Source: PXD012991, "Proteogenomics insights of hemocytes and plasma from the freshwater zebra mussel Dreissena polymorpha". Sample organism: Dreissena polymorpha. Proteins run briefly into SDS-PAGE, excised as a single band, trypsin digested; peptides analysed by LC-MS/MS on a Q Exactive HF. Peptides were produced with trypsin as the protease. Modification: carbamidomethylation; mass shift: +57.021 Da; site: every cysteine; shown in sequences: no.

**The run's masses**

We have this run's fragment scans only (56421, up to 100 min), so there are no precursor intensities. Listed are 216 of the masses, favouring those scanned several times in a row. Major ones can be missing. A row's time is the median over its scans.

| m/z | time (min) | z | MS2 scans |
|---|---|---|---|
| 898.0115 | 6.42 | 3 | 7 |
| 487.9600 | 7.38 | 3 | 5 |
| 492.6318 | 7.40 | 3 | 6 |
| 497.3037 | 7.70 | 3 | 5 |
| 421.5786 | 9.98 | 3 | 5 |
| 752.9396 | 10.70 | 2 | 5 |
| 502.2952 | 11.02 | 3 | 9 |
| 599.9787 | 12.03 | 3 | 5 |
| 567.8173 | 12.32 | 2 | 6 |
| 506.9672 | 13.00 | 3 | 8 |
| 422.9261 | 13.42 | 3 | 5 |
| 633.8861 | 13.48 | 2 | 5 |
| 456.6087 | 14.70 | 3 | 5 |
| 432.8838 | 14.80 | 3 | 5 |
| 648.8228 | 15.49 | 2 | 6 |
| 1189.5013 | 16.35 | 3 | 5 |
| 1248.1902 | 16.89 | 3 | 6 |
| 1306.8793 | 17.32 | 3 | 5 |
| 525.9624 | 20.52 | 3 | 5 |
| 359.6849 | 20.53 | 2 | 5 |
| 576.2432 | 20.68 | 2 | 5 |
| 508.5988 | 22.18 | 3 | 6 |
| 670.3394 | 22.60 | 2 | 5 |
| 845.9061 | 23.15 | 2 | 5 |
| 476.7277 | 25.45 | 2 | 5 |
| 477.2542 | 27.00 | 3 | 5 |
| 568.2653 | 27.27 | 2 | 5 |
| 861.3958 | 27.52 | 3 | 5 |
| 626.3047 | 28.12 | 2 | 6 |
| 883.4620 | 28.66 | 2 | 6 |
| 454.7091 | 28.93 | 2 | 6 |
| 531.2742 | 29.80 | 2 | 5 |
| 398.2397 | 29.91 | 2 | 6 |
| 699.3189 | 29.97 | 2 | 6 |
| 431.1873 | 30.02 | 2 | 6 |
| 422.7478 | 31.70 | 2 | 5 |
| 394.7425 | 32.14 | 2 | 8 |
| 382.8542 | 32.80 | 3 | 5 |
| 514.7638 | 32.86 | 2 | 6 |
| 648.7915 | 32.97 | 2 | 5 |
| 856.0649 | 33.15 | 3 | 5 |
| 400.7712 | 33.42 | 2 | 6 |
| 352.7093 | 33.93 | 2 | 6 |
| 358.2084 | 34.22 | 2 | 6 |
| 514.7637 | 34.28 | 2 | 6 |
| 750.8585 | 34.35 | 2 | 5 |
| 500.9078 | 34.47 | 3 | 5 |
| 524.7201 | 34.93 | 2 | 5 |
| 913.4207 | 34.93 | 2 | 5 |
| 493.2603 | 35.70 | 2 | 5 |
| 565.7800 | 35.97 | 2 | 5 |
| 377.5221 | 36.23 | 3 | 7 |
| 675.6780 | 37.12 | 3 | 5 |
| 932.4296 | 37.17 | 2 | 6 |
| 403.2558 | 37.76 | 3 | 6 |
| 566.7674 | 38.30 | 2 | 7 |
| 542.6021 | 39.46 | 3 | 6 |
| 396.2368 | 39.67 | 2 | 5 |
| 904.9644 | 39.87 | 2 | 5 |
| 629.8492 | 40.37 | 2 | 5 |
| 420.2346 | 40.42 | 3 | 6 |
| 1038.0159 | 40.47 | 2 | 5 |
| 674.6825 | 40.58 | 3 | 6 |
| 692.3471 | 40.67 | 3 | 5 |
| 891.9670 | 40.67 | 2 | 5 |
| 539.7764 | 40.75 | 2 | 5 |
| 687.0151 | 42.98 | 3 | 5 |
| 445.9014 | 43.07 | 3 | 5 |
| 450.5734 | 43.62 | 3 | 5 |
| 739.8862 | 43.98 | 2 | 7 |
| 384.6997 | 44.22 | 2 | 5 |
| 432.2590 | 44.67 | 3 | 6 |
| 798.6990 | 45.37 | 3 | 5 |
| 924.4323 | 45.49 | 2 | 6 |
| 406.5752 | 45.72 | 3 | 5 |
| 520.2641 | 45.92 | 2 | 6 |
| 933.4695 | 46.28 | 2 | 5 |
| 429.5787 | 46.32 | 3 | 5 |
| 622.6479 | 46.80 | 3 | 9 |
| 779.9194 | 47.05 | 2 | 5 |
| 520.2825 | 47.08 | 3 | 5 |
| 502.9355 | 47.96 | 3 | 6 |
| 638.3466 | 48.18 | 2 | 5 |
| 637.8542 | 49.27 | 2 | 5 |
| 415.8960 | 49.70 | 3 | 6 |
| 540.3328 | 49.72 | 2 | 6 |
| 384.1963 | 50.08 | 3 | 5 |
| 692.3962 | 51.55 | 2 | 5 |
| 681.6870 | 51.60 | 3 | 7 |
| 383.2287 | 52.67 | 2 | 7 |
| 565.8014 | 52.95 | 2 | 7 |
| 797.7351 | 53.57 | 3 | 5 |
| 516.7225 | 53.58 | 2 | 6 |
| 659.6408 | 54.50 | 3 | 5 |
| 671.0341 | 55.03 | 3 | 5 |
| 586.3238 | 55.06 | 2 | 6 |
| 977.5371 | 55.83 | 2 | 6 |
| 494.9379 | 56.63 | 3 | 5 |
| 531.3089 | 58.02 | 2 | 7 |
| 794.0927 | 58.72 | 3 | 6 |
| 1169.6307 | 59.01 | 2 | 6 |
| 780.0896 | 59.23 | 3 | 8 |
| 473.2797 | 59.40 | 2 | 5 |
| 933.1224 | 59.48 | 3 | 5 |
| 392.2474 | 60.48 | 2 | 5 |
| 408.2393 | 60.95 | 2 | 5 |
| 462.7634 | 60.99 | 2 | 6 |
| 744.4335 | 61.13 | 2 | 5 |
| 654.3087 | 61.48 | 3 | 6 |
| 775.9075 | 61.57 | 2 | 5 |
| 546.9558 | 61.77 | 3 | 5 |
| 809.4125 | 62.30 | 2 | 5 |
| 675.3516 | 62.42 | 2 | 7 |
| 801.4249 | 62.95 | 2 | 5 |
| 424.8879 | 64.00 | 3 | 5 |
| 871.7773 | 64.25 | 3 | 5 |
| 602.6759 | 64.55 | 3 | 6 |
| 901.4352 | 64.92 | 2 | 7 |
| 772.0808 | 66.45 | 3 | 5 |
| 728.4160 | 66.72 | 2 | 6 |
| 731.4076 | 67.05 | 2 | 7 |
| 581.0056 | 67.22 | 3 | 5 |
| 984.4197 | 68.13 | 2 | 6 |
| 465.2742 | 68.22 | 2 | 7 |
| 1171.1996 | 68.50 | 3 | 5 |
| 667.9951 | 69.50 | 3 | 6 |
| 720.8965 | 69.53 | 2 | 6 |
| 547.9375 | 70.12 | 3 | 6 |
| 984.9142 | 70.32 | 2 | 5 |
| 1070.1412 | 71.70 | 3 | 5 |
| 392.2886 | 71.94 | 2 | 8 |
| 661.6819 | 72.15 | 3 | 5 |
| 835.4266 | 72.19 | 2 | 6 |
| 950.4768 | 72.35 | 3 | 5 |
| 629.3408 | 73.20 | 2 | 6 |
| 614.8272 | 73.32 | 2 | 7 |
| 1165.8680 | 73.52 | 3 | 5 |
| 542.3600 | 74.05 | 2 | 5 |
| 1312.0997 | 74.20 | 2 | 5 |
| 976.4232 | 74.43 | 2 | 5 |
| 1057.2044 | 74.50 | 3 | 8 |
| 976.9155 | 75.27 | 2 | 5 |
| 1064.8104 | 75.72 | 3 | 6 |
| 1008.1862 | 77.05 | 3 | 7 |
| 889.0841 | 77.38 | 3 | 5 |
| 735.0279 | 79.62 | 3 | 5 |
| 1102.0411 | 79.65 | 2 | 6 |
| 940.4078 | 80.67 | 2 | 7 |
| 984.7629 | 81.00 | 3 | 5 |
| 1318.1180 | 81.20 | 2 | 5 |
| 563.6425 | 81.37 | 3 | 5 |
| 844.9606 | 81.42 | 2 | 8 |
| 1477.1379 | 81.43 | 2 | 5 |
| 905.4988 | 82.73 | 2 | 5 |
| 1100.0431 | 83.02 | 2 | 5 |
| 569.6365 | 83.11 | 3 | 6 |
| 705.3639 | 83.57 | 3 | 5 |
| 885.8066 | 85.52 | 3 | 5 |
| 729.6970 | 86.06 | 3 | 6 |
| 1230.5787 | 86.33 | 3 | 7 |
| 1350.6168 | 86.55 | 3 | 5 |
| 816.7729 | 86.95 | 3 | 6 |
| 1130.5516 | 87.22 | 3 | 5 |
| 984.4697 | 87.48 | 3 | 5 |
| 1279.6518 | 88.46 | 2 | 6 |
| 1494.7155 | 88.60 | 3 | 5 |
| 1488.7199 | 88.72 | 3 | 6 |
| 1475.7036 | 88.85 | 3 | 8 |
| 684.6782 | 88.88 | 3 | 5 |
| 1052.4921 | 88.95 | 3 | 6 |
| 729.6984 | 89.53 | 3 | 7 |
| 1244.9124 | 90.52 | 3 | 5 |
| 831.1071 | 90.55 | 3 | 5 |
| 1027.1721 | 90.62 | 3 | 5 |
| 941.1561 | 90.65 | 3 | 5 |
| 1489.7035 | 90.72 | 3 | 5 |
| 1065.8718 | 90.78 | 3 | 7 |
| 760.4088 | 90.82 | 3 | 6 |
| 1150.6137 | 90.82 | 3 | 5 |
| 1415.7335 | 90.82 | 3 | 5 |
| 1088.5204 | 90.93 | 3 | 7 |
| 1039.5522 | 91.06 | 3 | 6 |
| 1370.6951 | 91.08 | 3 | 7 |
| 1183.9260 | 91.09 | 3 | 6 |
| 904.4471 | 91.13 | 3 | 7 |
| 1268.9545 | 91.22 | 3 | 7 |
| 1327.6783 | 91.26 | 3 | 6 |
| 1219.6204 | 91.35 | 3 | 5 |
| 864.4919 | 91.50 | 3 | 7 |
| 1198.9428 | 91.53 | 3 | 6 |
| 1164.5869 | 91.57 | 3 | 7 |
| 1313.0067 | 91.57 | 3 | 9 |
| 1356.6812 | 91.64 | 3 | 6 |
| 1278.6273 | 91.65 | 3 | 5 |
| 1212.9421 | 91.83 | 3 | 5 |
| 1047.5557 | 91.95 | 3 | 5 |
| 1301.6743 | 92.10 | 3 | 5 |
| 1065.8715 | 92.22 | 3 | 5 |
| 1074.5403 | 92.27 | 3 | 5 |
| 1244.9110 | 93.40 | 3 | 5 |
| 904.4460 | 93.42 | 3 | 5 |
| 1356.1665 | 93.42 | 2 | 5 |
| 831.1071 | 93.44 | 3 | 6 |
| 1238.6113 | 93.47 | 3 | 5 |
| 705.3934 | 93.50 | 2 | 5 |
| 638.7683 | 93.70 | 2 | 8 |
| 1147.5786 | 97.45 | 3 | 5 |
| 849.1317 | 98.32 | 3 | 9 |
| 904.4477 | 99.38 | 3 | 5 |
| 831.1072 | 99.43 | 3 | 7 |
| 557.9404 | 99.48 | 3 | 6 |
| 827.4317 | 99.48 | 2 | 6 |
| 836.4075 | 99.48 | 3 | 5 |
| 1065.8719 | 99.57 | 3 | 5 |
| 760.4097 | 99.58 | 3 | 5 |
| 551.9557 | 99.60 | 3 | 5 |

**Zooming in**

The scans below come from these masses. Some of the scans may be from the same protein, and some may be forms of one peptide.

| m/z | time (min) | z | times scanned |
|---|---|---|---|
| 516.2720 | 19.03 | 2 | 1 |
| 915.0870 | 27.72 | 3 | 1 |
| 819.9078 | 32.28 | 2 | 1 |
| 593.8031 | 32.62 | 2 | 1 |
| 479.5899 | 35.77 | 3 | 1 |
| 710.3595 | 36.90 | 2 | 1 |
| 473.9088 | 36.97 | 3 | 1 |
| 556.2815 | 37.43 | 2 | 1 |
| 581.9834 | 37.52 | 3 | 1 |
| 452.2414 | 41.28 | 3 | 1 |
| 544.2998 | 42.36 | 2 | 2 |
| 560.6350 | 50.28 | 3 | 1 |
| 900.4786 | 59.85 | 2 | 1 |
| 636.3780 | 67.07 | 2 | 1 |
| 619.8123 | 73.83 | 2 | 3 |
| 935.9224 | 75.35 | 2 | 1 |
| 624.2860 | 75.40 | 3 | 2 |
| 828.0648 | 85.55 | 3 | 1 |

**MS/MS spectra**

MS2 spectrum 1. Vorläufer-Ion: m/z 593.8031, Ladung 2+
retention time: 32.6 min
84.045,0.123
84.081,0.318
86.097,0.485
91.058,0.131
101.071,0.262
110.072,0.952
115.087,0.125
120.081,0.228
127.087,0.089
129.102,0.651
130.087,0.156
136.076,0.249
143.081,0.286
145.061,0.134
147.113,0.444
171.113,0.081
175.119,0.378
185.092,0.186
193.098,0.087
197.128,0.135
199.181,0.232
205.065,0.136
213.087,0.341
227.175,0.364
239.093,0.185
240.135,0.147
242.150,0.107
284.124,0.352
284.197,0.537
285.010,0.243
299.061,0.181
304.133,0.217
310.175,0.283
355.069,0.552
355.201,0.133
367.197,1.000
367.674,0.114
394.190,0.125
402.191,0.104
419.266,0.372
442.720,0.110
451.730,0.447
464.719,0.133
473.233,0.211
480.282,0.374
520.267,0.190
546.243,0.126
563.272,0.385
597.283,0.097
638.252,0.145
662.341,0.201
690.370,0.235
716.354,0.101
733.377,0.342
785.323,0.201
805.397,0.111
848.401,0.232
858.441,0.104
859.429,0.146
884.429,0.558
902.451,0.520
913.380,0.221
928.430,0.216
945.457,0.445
Likeliest peptide: AAVPDAVGK(+43.01)CR
P(correct): 0.90
Runners-up: n/a
Protein: Sodium/potassium-transporting ATPase subunit alpha (DPMN_079356, A0A9D3YSY5)
Annotation: 115.087 a2, 143.081 b2, 175.119 y1, 242.150 b3, 284.124 PDA internal, 464.719 y8-NH3^2+, 473.233 y8^2+, 546.243 y4-NH3, 563.272 y4, 662.341 y5, 716.354 y6-NH3, 733.377 y6, 848.401 y7, 928.430 y8-NH3, 945.457 y8

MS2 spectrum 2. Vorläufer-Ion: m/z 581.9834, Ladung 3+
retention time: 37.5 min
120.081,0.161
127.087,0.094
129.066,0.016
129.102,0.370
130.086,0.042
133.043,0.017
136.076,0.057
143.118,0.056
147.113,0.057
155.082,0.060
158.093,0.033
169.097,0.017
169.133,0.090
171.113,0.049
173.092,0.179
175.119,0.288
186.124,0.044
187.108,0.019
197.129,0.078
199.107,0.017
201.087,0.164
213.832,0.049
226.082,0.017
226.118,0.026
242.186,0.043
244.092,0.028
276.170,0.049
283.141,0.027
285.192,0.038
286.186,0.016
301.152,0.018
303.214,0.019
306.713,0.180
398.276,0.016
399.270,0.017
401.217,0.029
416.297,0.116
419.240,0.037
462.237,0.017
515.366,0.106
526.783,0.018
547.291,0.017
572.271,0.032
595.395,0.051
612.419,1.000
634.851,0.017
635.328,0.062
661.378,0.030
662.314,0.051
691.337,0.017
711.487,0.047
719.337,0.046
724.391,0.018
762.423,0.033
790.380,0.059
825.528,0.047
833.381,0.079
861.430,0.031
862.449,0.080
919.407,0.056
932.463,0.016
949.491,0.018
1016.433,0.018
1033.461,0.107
Likeliest peptide: AEFKADQENVPVLKR
P(correct): 0.99
Runners-up: n/a
Protein: Sodium/potassium-transporting ATPase subunit alpha (DPMN_079356, A0A9D3YSY5)
Annotation: 120.081 immonium F, 158.093 y1-NH3, 169.133 VP-CO internal, 173.092 a2, 175.119 y1, 197.129 VP internal, 201.087 b2, 242.186 LK internal, 244.092 DQ internal, 276.170 FK internal, 286.186 y2-NH3, 303.214 y2, 306.713 y5^2+, 399.270 y3-NH3, 416.297 y3, 462.237 FKAD internal, 515.366 y4, 547.291 b5, 595.395 y5-NH3, 612.419 y5, 634.851 y11^2+, 662.314 b6, 711.487 y6, 790.380 b7, 825.528 y7, 919.407 b8, 1016.433 b9-NH3, 1033.461 b9

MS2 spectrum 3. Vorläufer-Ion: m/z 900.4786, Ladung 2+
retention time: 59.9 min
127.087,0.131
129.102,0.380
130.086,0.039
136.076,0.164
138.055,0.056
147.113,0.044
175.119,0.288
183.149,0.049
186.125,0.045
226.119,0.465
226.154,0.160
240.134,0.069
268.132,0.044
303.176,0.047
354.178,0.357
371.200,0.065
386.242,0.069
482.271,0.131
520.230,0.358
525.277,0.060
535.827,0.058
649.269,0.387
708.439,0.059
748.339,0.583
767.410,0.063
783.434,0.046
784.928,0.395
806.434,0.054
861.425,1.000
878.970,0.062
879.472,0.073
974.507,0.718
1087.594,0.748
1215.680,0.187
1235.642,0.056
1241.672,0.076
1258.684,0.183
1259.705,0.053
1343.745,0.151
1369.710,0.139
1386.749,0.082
Likeliest peptide: TSPQQK(+43.01)LIIVEGCQR
P(correct): 0.85
Runners-up: (+43.01)-TSPQQKLIIVEGCQR (0.05)
Protein: Sodium/potassium-transporting ATPase subunit alpha (DPMN_079356, A0A9D3YSY5)
Annotation, assuming the first: 175.119 y1, 226.119 PQ internal, 268.132 b3-H2O, 303.176 y2, 354.178 PQQ internal, 520.230 y4, 525.277 PQQK(+43.01) internal, 649.269 y5, 748.339 y6, 806.434 y13^2+, 861.425 y7, 974.507 y8, 1087.594 y9, 1241.672 y10-NH3, 1258.684 y10, 1369.710 y11-NH3, 1386.749 y11

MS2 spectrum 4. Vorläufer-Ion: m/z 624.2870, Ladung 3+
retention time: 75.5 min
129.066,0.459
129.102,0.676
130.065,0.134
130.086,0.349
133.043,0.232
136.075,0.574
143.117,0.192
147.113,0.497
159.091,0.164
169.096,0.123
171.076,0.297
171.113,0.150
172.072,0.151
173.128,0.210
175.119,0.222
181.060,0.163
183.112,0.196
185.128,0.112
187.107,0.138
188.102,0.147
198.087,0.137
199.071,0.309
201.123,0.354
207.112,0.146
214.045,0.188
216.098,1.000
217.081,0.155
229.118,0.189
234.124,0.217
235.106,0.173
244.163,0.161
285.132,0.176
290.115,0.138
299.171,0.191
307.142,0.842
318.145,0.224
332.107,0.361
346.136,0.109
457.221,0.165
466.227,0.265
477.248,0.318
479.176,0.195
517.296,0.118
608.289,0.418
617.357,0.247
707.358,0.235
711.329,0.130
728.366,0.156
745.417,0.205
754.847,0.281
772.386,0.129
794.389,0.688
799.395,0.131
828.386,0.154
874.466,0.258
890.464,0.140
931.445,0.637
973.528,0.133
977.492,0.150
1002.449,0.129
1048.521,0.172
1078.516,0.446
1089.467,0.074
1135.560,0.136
Likeliest peptide: TNFSEDVFHSVMGLCK
P(correct): 0.99
Runners-up: n/a
Protein: Kindlin-2 N-terminal domain-containing protein (DPMN_096116, A0A9D4LAJ9)
Annotation: 129.102 y1-H2O, 130.086 y1-NH3, 133.043 immonium C(cam), 143.117 GL-CO internal, 147.113 y1, 169.096 SV-H2O internal, 171.113 GL internal, 187.107 SV internal, 188.102 a2, 198.087 b2-H2O, 199.071 b2-NH3, 207.112 FS-CO internal, 216.098 b2, 217.081 SE internal, 235.106 FS internal, 285.132 FH internal, 290.115 y2-NH3, 307.142 y2, 332.107 SED internal, 346.136 b3-NH3, 457.221 y8-H2O^2+, 466.227 y8^2+, 477.248 y4, 479.176 FSED internal, 608.289 y5, 707.358 y6, 711.329 y12^2+, 754.847 y13^2+, 794.389 y7, 828.386 y14^2+, 931.445 y8, 1078.516 y9

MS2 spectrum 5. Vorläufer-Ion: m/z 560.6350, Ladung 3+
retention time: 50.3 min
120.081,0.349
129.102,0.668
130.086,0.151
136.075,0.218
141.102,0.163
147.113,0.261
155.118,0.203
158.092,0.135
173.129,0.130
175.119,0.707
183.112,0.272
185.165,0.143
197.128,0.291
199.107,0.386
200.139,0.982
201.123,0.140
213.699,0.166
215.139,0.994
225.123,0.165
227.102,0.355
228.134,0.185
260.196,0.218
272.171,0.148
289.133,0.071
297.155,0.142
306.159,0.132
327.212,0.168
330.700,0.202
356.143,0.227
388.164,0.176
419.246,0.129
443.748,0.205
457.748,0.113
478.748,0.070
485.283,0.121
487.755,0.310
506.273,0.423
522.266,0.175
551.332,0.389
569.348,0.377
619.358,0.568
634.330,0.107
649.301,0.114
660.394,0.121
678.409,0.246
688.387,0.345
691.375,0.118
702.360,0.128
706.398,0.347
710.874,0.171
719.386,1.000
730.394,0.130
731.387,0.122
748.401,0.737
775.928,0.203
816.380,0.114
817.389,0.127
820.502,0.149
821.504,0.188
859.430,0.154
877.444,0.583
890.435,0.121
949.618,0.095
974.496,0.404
Likeliest peptide: ELGIRHPEELSLMR
P(correct): 0.99
Runners-up: n/a
Protein: Kindlin-2 N-terminal domain-containing protein (DPMN_096116, A0A9D4LAJ9)
Annotation: 158.092 y1-NH3, 173.129 LS-CO internal, 175.119 y1, 183.112 LS-H2O internal, 199.107 PE-CO internal, 201.123 LS internal, 215.139 a2, 225.123 b2-H2O, 227.102 PE internal, 289.133 y2-NH3, 306.159 y2, 327.212 GIR internal, 356.143 PEE internal, 419.246 y3, 457.748 b8-H2O^2+, 478.748 y8-H2O^2+, 487.755 y8^2+, 506.273 y4, 522.266 b9-H2O^2+, 551.332 b5-H2O, 619.358 y5, 634.330 y10^2+, 688.387 b6-H2O, 706.398 b6, 710.874 y12-NH3^2+, 719.386 y12^2+, 730.394 y6-H2O, 748.401 y6, 775.928 y13^2+, 859.430 y7-H2O, 877.444 y7, 974.496 y8

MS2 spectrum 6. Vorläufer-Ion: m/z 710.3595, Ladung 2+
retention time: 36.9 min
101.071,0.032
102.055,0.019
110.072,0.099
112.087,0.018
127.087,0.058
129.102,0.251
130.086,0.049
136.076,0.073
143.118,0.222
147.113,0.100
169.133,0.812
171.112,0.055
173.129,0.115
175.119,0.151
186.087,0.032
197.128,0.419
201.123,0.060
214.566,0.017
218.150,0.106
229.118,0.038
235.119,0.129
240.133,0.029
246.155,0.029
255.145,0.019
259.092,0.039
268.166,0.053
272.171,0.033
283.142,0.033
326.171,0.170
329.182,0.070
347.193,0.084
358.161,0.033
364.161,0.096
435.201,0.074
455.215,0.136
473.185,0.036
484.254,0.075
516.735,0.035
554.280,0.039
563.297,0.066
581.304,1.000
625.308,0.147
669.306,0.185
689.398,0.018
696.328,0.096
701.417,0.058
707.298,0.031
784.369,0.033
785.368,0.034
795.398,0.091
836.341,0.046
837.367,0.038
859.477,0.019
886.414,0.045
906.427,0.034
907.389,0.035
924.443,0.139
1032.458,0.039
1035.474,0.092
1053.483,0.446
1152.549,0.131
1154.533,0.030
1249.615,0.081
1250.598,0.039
Likeliest peptide: GIPVEEVDPHEAK
P(correct): 0.99
Runners-up: n/a
Protein: Sodium/potassium-transporting ATPase subunit alpha (DPMN_079356, A0A9D3YSY5)
Annotation: 102.055 immonium E, 110.072 immonium H, 129.102 y1-H2O, 130.086 y1-NH3, 143.118 a2, 147.113 y1, 169.133 PV-CO internal, 171.112 b2, 197.128 PV internal, 201.123 y2-NH3, 218.150 y2, 229.118 VE internal, 235.119 PH internal, 259.092 EE internal, 268.166 b3, 326.171 PVE internal, 329.182 y3-H2O, 347.193 y3, 358.161 VEE internal, 364.161 PHE internal, 435.201 PHEA internal, 455.215 PVEE internal, 473.185 EEVD internal, 484.254 y4, 554.280 PVEEV internal, 563.297 y5-H2O, 581.304 y5, 669.306 PVEEVD internal, 696.328 y6, 795.398 y7, 906.427 y8-H2O, 924.443 y8, 1035.474 y9-H2O, 1053.483 y9, 1152.549 y10, 1249.615 y11

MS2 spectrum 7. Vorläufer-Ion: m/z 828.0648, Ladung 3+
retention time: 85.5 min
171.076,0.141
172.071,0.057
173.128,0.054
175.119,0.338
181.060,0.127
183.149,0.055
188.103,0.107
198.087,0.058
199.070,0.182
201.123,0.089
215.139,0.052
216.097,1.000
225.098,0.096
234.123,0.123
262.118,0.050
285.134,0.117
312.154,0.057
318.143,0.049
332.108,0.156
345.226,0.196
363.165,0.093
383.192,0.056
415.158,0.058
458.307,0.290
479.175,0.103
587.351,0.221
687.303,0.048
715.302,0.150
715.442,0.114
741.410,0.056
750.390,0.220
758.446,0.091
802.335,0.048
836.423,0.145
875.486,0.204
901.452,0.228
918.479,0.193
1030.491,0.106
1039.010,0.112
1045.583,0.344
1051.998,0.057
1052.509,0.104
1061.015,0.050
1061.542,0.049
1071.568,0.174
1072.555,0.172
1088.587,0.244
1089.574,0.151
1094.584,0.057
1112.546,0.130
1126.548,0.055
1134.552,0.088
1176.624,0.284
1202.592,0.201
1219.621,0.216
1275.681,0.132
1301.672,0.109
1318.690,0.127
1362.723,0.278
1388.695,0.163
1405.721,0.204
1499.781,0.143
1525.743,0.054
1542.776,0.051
Against scan 4, the neutral mass is about 611.33 Da heavier. The peaks in common include scan 4's b2. Shifted by that mass: scan 4's y1 to 758.446 (y6 here), y2 to 918.479 (y7 here), y4 to 1088.587 (y9 here), y5 to 1219.621 (y10 here), y6 to 1318.690 (y11 here).
Likeliest peptide: TNFSEDVFHSVMGLCK(+43.01)ELGIR
P(correct): 0.90
Runners-up: n/a
Protein: Kindlin-2 N-terminal domain-containing protein (DPMN_096116, A0A9D4LAJ9)
Annotation: 175.119 y1, 188.103 a2, 198.087 b2-H2O, 199.070 b2-NH3, 216.097 b2, 225.098 HS internal, 234.123 NF-CO internal, 262.118 NF internal, 285.134 FH internal, 332.108 SED internal, 345.226 y3, 363.165 b3, 458.307 y4, 479.175 FSED internal, 587.351 y5, 758.446 y6, 836.423 y14-H2O^2+, 901.452 y7-NH3, 918.479 y7, 1051.998 y18-NH3^2+, 1052.509 y18-NH3^2+ 13C, 1071.568 y9-NH3, 1088.587 y9, 1202.592 y10-NH3, 1219.621 y10, 1301.672 y11-NH3, 1318.690 y11, 1388.695 y12-NH3, 1405.721 y12, 1525.743 y13-NH3, 1542.776 y13

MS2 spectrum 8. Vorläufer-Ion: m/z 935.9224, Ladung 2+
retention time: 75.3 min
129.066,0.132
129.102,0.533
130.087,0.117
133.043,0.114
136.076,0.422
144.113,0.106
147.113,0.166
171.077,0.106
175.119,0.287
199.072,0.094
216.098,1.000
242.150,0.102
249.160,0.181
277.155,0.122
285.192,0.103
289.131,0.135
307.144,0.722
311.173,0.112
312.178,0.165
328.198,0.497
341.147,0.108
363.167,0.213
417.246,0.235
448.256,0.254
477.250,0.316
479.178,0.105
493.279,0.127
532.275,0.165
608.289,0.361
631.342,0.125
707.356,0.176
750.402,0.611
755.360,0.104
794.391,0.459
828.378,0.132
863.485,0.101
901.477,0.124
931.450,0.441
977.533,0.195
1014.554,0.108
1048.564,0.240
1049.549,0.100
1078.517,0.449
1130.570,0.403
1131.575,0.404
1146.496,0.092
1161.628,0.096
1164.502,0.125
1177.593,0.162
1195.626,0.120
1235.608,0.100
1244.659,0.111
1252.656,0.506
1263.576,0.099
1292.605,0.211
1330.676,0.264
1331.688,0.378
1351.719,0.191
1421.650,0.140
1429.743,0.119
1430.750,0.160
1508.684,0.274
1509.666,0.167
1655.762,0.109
Same neutral mass as scan 4, in a different charge state and at about the same time. Recurring here: scan 4's y2, y4, y5, y6, y7, y8, y9 and y14^2+.
Likeliest peptide: TNFSEDVFHSVMGLCK
P(correct): 0.90
Runners-up: n/a
Protein: Kindlin-2 N-terminal domain-containing protein (DPMN_096116, A0A9D4LAJ9)
Annotation: 129.102 y1-H2O, 130.087 y1-NH3, 133.043 immonium C(cam), 147.113 y1, 199.072 b2-NH3, 216.098 b2, 289.131 y2-H2O, 307.144 y2, 363.167 b3, 477.250 y4, 479.178 FSED internal, 608.289 y5, 707.356 y6, 794.391 y7, 828.378 y14^2+, 931.450 y8, 1078.517 y9, 1146.496 b10-H2O, 1164.502 b10, 1177.593 y10, 1263.576 b11, 1292.605 y11, 1421.650 y12, 1508.684 y13, 1655.762 y14

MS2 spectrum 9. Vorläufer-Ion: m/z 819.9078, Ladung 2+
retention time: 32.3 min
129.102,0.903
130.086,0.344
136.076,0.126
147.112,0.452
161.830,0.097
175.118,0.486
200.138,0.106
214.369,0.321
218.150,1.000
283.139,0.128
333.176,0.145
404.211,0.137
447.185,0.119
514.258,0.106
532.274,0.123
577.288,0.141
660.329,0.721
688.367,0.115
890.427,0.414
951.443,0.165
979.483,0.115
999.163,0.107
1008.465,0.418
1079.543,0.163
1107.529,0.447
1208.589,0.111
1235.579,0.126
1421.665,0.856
Likeliest peptide: SRSTLDQYGVQADAK
P(correct): 0.99
Runners-up: n/a
Protein: Kindlin-2 N-terminal domain-containing protein (DPMN_096116, A0A9D4LAJ9)
Annotation: 129.102 y1-H2O, 130.086 y1-NH3, 136.076 immonium Y, 147.112 y1, 200.138 y2-H2O, 218.150 y2, 333.176 y3, 404.211 y4, 514.258 y5-H2O, 532.274 y5, 660.329 b6, 688.367 y7, 951.443 b8, 979.483 y9, 1008.465 b9, 1079.543 a10, 1107.529 b10, 1235.579 b11, 1421.665 b13

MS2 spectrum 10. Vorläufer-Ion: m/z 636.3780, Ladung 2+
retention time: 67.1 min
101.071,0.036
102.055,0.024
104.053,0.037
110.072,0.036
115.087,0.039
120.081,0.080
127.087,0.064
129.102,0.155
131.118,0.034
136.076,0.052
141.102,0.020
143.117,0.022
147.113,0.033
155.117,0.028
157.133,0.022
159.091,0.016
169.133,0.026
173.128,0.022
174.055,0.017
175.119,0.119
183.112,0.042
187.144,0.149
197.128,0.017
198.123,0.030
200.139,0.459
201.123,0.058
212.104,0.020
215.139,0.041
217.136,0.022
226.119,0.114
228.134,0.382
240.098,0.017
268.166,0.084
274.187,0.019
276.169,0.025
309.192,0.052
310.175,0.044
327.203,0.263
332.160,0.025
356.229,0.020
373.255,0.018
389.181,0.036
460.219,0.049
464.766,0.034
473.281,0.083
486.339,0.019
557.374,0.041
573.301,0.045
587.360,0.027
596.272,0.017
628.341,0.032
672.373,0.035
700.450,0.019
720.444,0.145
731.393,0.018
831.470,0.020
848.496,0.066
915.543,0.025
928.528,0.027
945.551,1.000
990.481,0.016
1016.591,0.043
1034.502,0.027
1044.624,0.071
Likeliest peptide: NLVPQYALVVR
P(correct): 0.99
Runners-up: n/a
Protein: Sodium/potassium-transporting ATPase subunit alpha (DPMN_079356, A0A9D3YSY5)
Annotation: 101.071 immonium Q, 136.076 immonium Y, 169.133 VP-CO internal, 175.119 y1, 197.128 VP internal, 198.123 PQ-CO internal, 200.139 a2, 226.119 PQ internal, 228.134 b2, 274.187 y2, 309.192 b3-H2O, 310.175 b3-NH3, 327.203 b3, 356.229 y3-NH3, 373.255 y3, 389.181 PQY internal, 460.219 PQYA internal, 464.766 y8-NH3^2+, 473.281 y8^2+, 486.339 y4, 557.374 y5, 573.301 PQYAL internal, 672.373 PQYALV internal, 720.444 y6, 831.470 y7-NH3, 848.496 y7, 928.528 y8-NH3, 945.551 y8, 1044.624 y9

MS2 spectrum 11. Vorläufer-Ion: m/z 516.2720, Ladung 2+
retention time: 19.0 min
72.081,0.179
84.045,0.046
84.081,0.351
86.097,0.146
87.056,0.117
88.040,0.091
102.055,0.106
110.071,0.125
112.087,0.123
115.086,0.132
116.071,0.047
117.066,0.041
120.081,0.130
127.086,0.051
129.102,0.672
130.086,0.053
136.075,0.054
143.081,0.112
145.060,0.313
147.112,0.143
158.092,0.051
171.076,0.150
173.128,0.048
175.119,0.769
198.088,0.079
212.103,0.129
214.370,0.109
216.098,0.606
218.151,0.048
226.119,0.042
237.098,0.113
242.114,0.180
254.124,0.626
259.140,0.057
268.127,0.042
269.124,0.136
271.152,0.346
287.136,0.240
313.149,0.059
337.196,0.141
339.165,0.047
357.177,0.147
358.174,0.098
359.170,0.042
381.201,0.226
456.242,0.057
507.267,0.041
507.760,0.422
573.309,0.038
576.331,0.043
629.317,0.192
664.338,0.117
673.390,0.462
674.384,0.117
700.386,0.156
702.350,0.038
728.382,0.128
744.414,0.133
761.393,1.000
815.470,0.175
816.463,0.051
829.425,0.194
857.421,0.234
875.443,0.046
Likeliest peptide: NRPGGFVER
P(correct): 0.99
Runners-up: n/a
Protein: Sodium/potassium-transporting ATPase subunit alpha (DPMN_079356, A0A9D3YSY5)
Annotation: 72.081 immonium V, 84.045 immonium E-H2O, 87.056 a1, 102.055 immonium E, 112.087 immonium R-NH3, 120.081 immonium F, 158.092 y1-NH3, 175.119 y1, 212.103 PGG internal, 254.124 b2-NH3, 271.152 b2, 287.136 y2-NH3, 359.170 PGGF internal, 381.201 y7^2+, 507.267 precursor-H2O^2+, 507.760 precursor-NH3^2+, 629.317 b6, 664.338 y6, 700.386 a7, 728.382 b7, 761.393 y7, 829.425 a8, 857.421 b8
Likely co-fragmented peptide: SGAAAPSTAVAK/2 at m/z 515.78, with 145.060 b2, 147.112 y1, 216.098 b3, 218.151 y2, 358.174 b5, 576.331 y6, 673.390 y7

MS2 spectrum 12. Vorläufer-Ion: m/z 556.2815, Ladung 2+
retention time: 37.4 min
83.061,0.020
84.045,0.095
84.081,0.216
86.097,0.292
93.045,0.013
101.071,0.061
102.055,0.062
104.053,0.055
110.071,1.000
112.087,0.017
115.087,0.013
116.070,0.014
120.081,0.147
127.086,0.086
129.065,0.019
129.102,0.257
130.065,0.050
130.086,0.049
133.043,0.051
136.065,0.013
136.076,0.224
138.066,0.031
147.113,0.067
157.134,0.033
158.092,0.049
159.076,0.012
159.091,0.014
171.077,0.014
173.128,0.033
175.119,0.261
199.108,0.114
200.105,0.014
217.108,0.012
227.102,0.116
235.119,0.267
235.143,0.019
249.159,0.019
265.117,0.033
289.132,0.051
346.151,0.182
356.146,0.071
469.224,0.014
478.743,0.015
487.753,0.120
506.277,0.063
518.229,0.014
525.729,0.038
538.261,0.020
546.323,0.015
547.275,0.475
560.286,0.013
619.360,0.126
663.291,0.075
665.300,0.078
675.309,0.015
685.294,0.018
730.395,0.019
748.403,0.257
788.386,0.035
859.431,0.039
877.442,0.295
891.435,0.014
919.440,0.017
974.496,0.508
Relative to scan 5, the neutral mass is about 568.33 Da lighter. Shared peaks include scan 5's y1, y4, y5, y6, y7, y8 and y8^2+.
Likeliest peptide: HPEELSLMR
P(correct): 0.99
Runners-up: n/a
Protein: Kindlin-2 N-terminal domain-containing protein (DPMN_096116, A0A9D4LAJ9)
Annotation: 84.045 immonium E-H2O, 86.097 immonium L/I, 102.055 immonium E, 104.053 immonium M, 110.071 immonium H, 112.087 immonium R-NH3, 158.092 y1-NH3, 175.119 y1, 199.108 PE-CO internal, 217.108 b2-H2O, 227.102 PE internal, 235.119 b2, 289.132 y2-NH3, 346.151 b3-H2O, 356.146 PEE internal, 469.224 b8^2+, 478.743 y8-H2O^2+, 487.753 y8^2+, 506.277 y4, 547.275 precursor-H2O^2+, 619.360 y5, 675.309 b6-H2O, 730.395 y6-H2O, 748.403 y6, 788.386 b7-H2O, 859.431 y7-H2O, 877.442 y7, 919.440 b8-H2O, 974.496 y8

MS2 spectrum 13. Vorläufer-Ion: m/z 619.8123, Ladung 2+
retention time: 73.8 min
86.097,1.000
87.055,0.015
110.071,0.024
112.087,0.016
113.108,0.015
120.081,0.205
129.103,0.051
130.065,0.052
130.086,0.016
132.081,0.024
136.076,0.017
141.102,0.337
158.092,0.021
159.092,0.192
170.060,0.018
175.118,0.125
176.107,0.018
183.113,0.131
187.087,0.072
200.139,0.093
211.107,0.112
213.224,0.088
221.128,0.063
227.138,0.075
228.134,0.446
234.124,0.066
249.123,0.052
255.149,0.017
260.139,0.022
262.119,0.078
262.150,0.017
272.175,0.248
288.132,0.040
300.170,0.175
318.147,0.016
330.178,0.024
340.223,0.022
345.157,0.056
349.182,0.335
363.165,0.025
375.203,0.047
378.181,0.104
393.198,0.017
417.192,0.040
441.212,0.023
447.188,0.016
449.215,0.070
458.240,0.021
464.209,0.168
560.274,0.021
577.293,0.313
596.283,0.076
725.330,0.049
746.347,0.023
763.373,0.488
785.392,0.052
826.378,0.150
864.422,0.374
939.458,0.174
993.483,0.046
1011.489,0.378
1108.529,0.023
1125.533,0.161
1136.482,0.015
Likeliest peptide: INFTWLDSSR
P(correct): 0.99
Runners-up: n/a
Protein: Kindlin-2 N-terminal domain-containing protein (DPMN_096116, A0A9D4LAJ9)
Annotation: 86.097 immonium L/I, 87.055 immonium N, 112.087 immonium R-NH3, 120.081 immonium F, 158.092 y1-NH3, 159.092 immonium W, 175.118 y1, 200.139 a2, 211.107 b2-NH3, 221.128 FT-CO internal, 228.134 b2, 234.124 NF-CO internal, 249.123 FT internal, 260.139 TW-CO internal, 262.119 NF internal, 262.150 y2, 288.132 TW internal, 345.157 NFT-H2O internal, 349.182 y3, 363.165 NFT internal, 375.203 b3, 447.188 y4-NH3, 458.240 b4-H2O, 464.209 y4, 577.293 y5, 746.347 y6-NH3, 763.373 y6, 864.422 y7, 993.483 y8-H2O, 1011.489 y8, 1125.533 y9
Likely co-fragmented peptide: IWLTEFACAK/2 at m/z 619.81, with 300.170 b2, 378.181 y3, 449.215 y4, 596.283 y5, 725.330 y6, 826.378 y7, 939.458 y8

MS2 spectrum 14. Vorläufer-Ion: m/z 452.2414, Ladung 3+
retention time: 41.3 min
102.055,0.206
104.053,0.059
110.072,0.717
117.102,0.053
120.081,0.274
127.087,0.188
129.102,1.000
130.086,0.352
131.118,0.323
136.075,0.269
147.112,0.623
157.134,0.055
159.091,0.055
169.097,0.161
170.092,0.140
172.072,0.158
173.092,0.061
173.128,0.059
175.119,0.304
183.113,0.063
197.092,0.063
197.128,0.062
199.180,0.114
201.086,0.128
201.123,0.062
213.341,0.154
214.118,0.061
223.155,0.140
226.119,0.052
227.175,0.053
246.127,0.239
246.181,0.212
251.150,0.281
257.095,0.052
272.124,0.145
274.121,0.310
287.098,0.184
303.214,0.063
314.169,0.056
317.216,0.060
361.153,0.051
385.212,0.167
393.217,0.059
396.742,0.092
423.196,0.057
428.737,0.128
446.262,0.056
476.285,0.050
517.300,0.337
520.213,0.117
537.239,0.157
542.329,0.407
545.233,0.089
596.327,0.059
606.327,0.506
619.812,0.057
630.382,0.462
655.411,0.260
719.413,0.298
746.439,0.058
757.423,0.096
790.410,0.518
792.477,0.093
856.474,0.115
Likeliest peptide: VNGDLHIGGVM(+15.99)VK
P(correct): 0.99
Runners-up: n/a
Protein: Kindlin-2 N-terminal domain-containing protein (DPMN_096116, A0A9D4LAJ9)
Annotation: 104.053 immonium M, 110.072 immonium H, 129.102 y1-H2O, 130.086 y1-NH3, 147.112 y1, 197.092 b2-NH3, 214.118 b2, 246.181 y2, 287.098 NGD internal, 361.153 GGVM(+15.99) internal, 393.217 y3, 396.742 y8-CH4SO^2+, 423.196 GDLH internal, 428.737 y8^2+, 542.329 y6-CH4SO, 606.327 y6, 619.812 y12-NH3^2+, 655.411 y7-CH4SO, 719.413 y7, 792.477 y8-CH4SO, 856.474 y8

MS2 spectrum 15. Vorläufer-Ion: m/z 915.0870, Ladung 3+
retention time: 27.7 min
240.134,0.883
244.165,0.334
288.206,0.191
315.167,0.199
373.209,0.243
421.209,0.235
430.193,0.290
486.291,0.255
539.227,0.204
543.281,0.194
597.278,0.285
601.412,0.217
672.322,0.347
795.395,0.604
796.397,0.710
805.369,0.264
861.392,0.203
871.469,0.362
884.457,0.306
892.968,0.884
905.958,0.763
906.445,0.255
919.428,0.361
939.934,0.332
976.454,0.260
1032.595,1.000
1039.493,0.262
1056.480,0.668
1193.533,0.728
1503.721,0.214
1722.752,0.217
Likeliest peptide: EKYEDSLGVNGNGSVHHNSNNSLDR with an M+1 precursor
P(correct): 0.85
Runners-up: n/a
Protein: Kindlin-2 N-terminal domain-containing protein (DPMN_096116, A0A9D4LAJ9)
Annotation: 240.134 b2-H2O, 315.167 NSL internal, 421.209 b3, 430.193 NSLD internal, 597.278 y10^2+, 805.369 y7, 861.392 y16^2+, 919.428 y8, 1039.493 y20^2+, 1056.480 y9, 1193.533 y10

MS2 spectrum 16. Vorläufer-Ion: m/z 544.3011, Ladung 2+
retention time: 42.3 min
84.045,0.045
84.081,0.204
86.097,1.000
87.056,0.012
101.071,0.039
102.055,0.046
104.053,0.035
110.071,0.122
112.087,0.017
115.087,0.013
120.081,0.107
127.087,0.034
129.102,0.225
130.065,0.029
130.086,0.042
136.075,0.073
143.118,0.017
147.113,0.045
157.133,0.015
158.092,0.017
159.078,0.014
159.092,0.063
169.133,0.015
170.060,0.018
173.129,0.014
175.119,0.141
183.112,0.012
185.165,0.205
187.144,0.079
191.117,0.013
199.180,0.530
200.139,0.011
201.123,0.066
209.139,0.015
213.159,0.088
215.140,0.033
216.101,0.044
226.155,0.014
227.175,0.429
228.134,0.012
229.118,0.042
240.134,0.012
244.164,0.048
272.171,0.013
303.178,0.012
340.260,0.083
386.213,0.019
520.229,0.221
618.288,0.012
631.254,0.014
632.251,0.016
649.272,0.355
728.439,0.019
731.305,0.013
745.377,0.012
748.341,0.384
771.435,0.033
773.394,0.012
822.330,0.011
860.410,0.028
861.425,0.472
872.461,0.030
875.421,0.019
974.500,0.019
Against scan 3, the neutral mass is about 712.36 Da lighter. Shared peaks include scan 3's y1, y2, y4, y5, y6, y7 and y8.
Likeliest peptide: LIIVEGCQR
P(correct): 0.99
Runners-up: n/a
Protein: Sodium/potassium-transporting ATPase subunit alpha (DPMN_079356, A0A9D3YSY5)
Annotation: 84.045 immonium E-H2O, 86.097 immonium L/I, 101.071 immonium Q, 102.055 immonium E, 112.087 immonium R-NH3, 158.092 y1-NH3, 175.119 y1, 185.165 IV-CO internal, 199.180 a2, 201.123 VE-CO internal, 213.159 IV internal, 227.175 b2, 229.118 VE internal, 303.178 y2, 340.260 b3, 520.229 y4, 632.251 y5-NH3, 649.272 y5, 748.341 y6, 861.425 y7, 974.500 y8

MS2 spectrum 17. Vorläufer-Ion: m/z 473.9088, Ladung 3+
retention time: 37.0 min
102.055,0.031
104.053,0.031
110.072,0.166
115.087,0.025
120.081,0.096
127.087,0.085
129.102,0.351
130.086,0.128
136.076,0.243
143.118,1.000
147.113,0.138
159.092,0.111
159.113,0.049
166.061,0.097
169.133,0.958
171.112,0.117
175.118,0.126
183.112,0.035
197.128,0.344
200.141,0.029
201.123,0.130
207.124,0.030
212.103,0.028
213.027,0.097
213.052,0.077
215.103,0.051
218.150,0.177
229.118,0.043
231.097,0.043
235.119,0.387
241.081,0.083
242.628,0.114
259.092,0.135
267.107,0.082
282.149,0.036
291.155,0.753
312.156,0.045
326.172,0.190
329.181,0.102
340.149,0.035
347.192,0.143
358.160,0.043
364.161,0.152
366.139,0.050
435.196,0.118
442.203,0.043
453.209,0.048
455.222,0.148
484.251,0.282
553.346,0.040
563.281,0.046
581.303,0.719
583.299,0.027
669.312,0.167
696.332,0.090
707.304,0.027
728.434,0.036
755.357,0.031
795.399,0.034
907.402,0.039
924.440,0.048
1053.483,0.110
The same neutral mass as scan 6, at another charge and at about the same time. Recurring here: scan 6's y2, y3, y4, y5, y6, y7, y8 and y9.
Likeliest peptide: GIPVEEVDPHEAK
P(correct): 0.99
Runners-up: n/a
Protein: Sodium/potassium-transporting ATPase subunit alpha (DPMN_079356, A0A9D3YSY5)
Annotation: 102.055 immonium E, 110.072 immonium H, 129.102 y1-H2O, 130.086 y1-NH3, 143.118 a2, 147.113 y1, 169.133 PV-CO internal, 171.112 b2, 197.128 PV internal, 200.141 y2-H2O, 201.123 y2-NH3, 207.124 PH-CO internal, 215.103 VD internal, 218.150 y2, 229.118 VE internal, 231.097 EE-CO internal, 235.119 PH internal, 241.081 EE-H2O internal, 242.628 y4^2+, 259.092 EE internal, 267.107 HE internal, 282.149 y5-H2O^2+, 291.155 y5^2+, 312.156 VDP internal, 326.172 PVE internal, 329.181 y3-H2O, 340.149 VEE-H2O internal, 347.192 y3, 358.160 VEE internal, 364.161 PHE internal, 435.196 PHEA internal, 484.251 y4, 581.303 y5, 669.312 PVEEVD internal, 696.332 y6, 795.399 y7, 924.440 y8, 1053.483 y9

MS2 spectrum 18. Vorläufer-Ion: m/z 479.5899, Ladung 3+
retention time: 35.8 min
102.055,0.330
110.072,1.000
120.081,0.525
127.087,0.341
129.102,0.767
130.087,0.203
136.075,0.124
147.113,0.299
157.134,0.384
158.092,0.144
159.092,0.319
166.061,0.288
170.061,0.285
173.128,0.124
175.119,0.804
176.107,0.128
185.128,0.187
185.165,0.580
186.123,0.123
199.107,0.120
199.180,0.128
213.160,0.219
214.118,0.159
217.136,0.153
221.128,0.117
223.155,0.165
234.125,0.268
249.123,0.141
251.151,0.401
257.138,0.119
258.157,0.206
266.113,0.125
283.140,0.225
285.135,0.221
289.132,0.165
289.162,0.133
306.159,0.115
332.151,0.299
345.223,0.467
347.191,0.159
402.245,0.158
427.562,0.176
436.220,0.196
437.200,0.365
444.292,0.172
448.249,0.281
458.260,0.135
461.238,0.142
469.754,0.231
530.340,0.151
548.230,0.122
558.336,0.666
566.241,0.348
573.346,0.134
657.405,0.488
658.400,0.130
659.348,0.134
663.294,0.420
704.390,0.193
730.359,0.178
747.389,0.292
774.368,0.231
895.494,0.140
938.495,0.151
Likeliest peptide: LHFTPMHK(+43.01)NLR
P(correct): 0.75
Runners-up: n/a
Protein: Kindlin-2 N-terminal domain-containing protein (DPMN_096116, A0A9D4LAJ9), if the peptide is right
Annotation: 110.072 immonium H, 120.081 immonium F, 158.092 y1-NH3, 175.119 y1, 223.155 a2, 251.151 b2, 347.191 y5-NH3^2+, 402.245 y3, 461.238 y7-NH3^2+, 469.754 y7^2+, 573.346 y4, 938.495 y7

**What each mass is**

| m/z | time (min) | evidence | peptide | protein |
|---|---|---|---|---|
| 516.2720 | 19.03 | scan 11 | NRPGGFVER | Sodium/potassium-transporting ATPase subunit alpha (A0A9D3YSY5) |
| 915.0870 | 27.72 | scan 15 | EKYEDSLGVNGNGSVHHNSNNSLDR with an M+1 precursor | Kindlin-2 N-terminal domain-containing protein (A0A9D4LAJ9) |
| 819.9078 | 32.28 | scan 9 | SRSTLDQYGVQADAK | Kindlin-2 N-terminal domain-containing protein (A0A9D4LAJ9) |
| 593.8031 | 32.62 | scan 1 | AAVPDAVGK(+43.01)CR | Sodium/potassium-transporting ATPase subunit alpha (A0A9D3YSY5) |
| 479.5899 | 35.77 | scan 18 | LHFTPMHK(+43.01)NLR (uncertain) | Kindlin-2 N-terminal domain-containing protein (A0A9D4LAJ9), if the peptide is right |
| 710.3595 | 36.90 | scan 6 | GIPVEEVDPHEAK | Sodium/potassium-transporting ATPase subunit alpha (A0A9D3YSY5) |
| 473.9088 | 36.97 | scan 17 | GIPVEEVDPHEAK | Sodium/potassium-transporting ATPase subunit alpha (A0A9D3YSY5) |
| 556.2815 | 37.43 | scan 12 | HPEELSLMR | Kindlin-2 N-terminal domain-containing protein (A0A9D4LAJ9) |
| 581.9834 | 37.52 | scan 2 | AEFKADQENVPVLKR | Sodium/potassium-transporting ATPase subunit alpha (A0A9D3YSY5) |
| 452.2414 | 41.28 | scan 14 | VNGDLHIGGVM(+15.99)VK | Kindlin-2 N-terminal domain-containing protein (A0A9D4LAJ9) |
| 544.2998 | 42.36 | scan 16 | LIIVEGCQR | Sodium/potassium-transporting ATPase subunit alpha (A0A9D3YSY5) |
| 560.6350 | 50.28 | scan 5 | ELGIRHPEELSLMR | Kindlin-2 N-terminal domain-containing protein (A0A9D4LAJ9) |
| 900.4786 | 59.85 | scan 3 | TSPQQK(+43.01)LIIVEGCQR (site uncertain) | Sodium/potassium-transporting ATPase subunit alpha (A0A9D3YSY5) |
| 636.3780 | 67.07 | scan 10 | NLVPQYALVVR | Sodium/potassium-transporting ATPase subunit alpha (A0A9D3YSY5) |
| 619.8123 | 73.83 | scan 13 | INFTWLDSSR | Kindlin-2 N-terminal domain-containing protein (A0A9D4LAJ9) |
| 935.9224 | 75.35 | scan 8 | TNFSEDVFHSVMGLCK | Kindlin-2 N-terminal domain-containing protein (A0A9D4LAJ9) |
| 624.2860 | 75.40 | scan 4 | TNFSEDVFHSVMGLCK | Kindlin-2 N-terminal domain-containing protein (A0A9D4LAJ9) |
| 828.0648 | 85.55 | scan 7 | TNFSEDVFHSVMGLCK(+43.01)ELGIR | Kindlin-2 N-terminal domain-containing protein (A0A9D4LAJ9) |

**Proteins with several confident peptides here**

- Scans 1, 2, 3, 6, 10, 11, 16 and 17: 7 peptides of Sodium/potassium-transporting ATPase subunit alpha (DPMN_079356, A0A9D3YSY5). These scans cover residues 171-181, 439-453, 605-615, 657-669, 701-715 and 1019-1027 of its 1031 residues.
- Scans 4, 5, 7, 8, 9, 12, 13, 14 and 15: 8 peptides of Kindlin-2 N-terminal domain-containing protein (DPMN_096116, A0A9D4LAJ9). These scans cover residues 31-43, 71-85, 109-138, 163-187 and 276-285 of its 336 residues. Scan 18 may belong here too.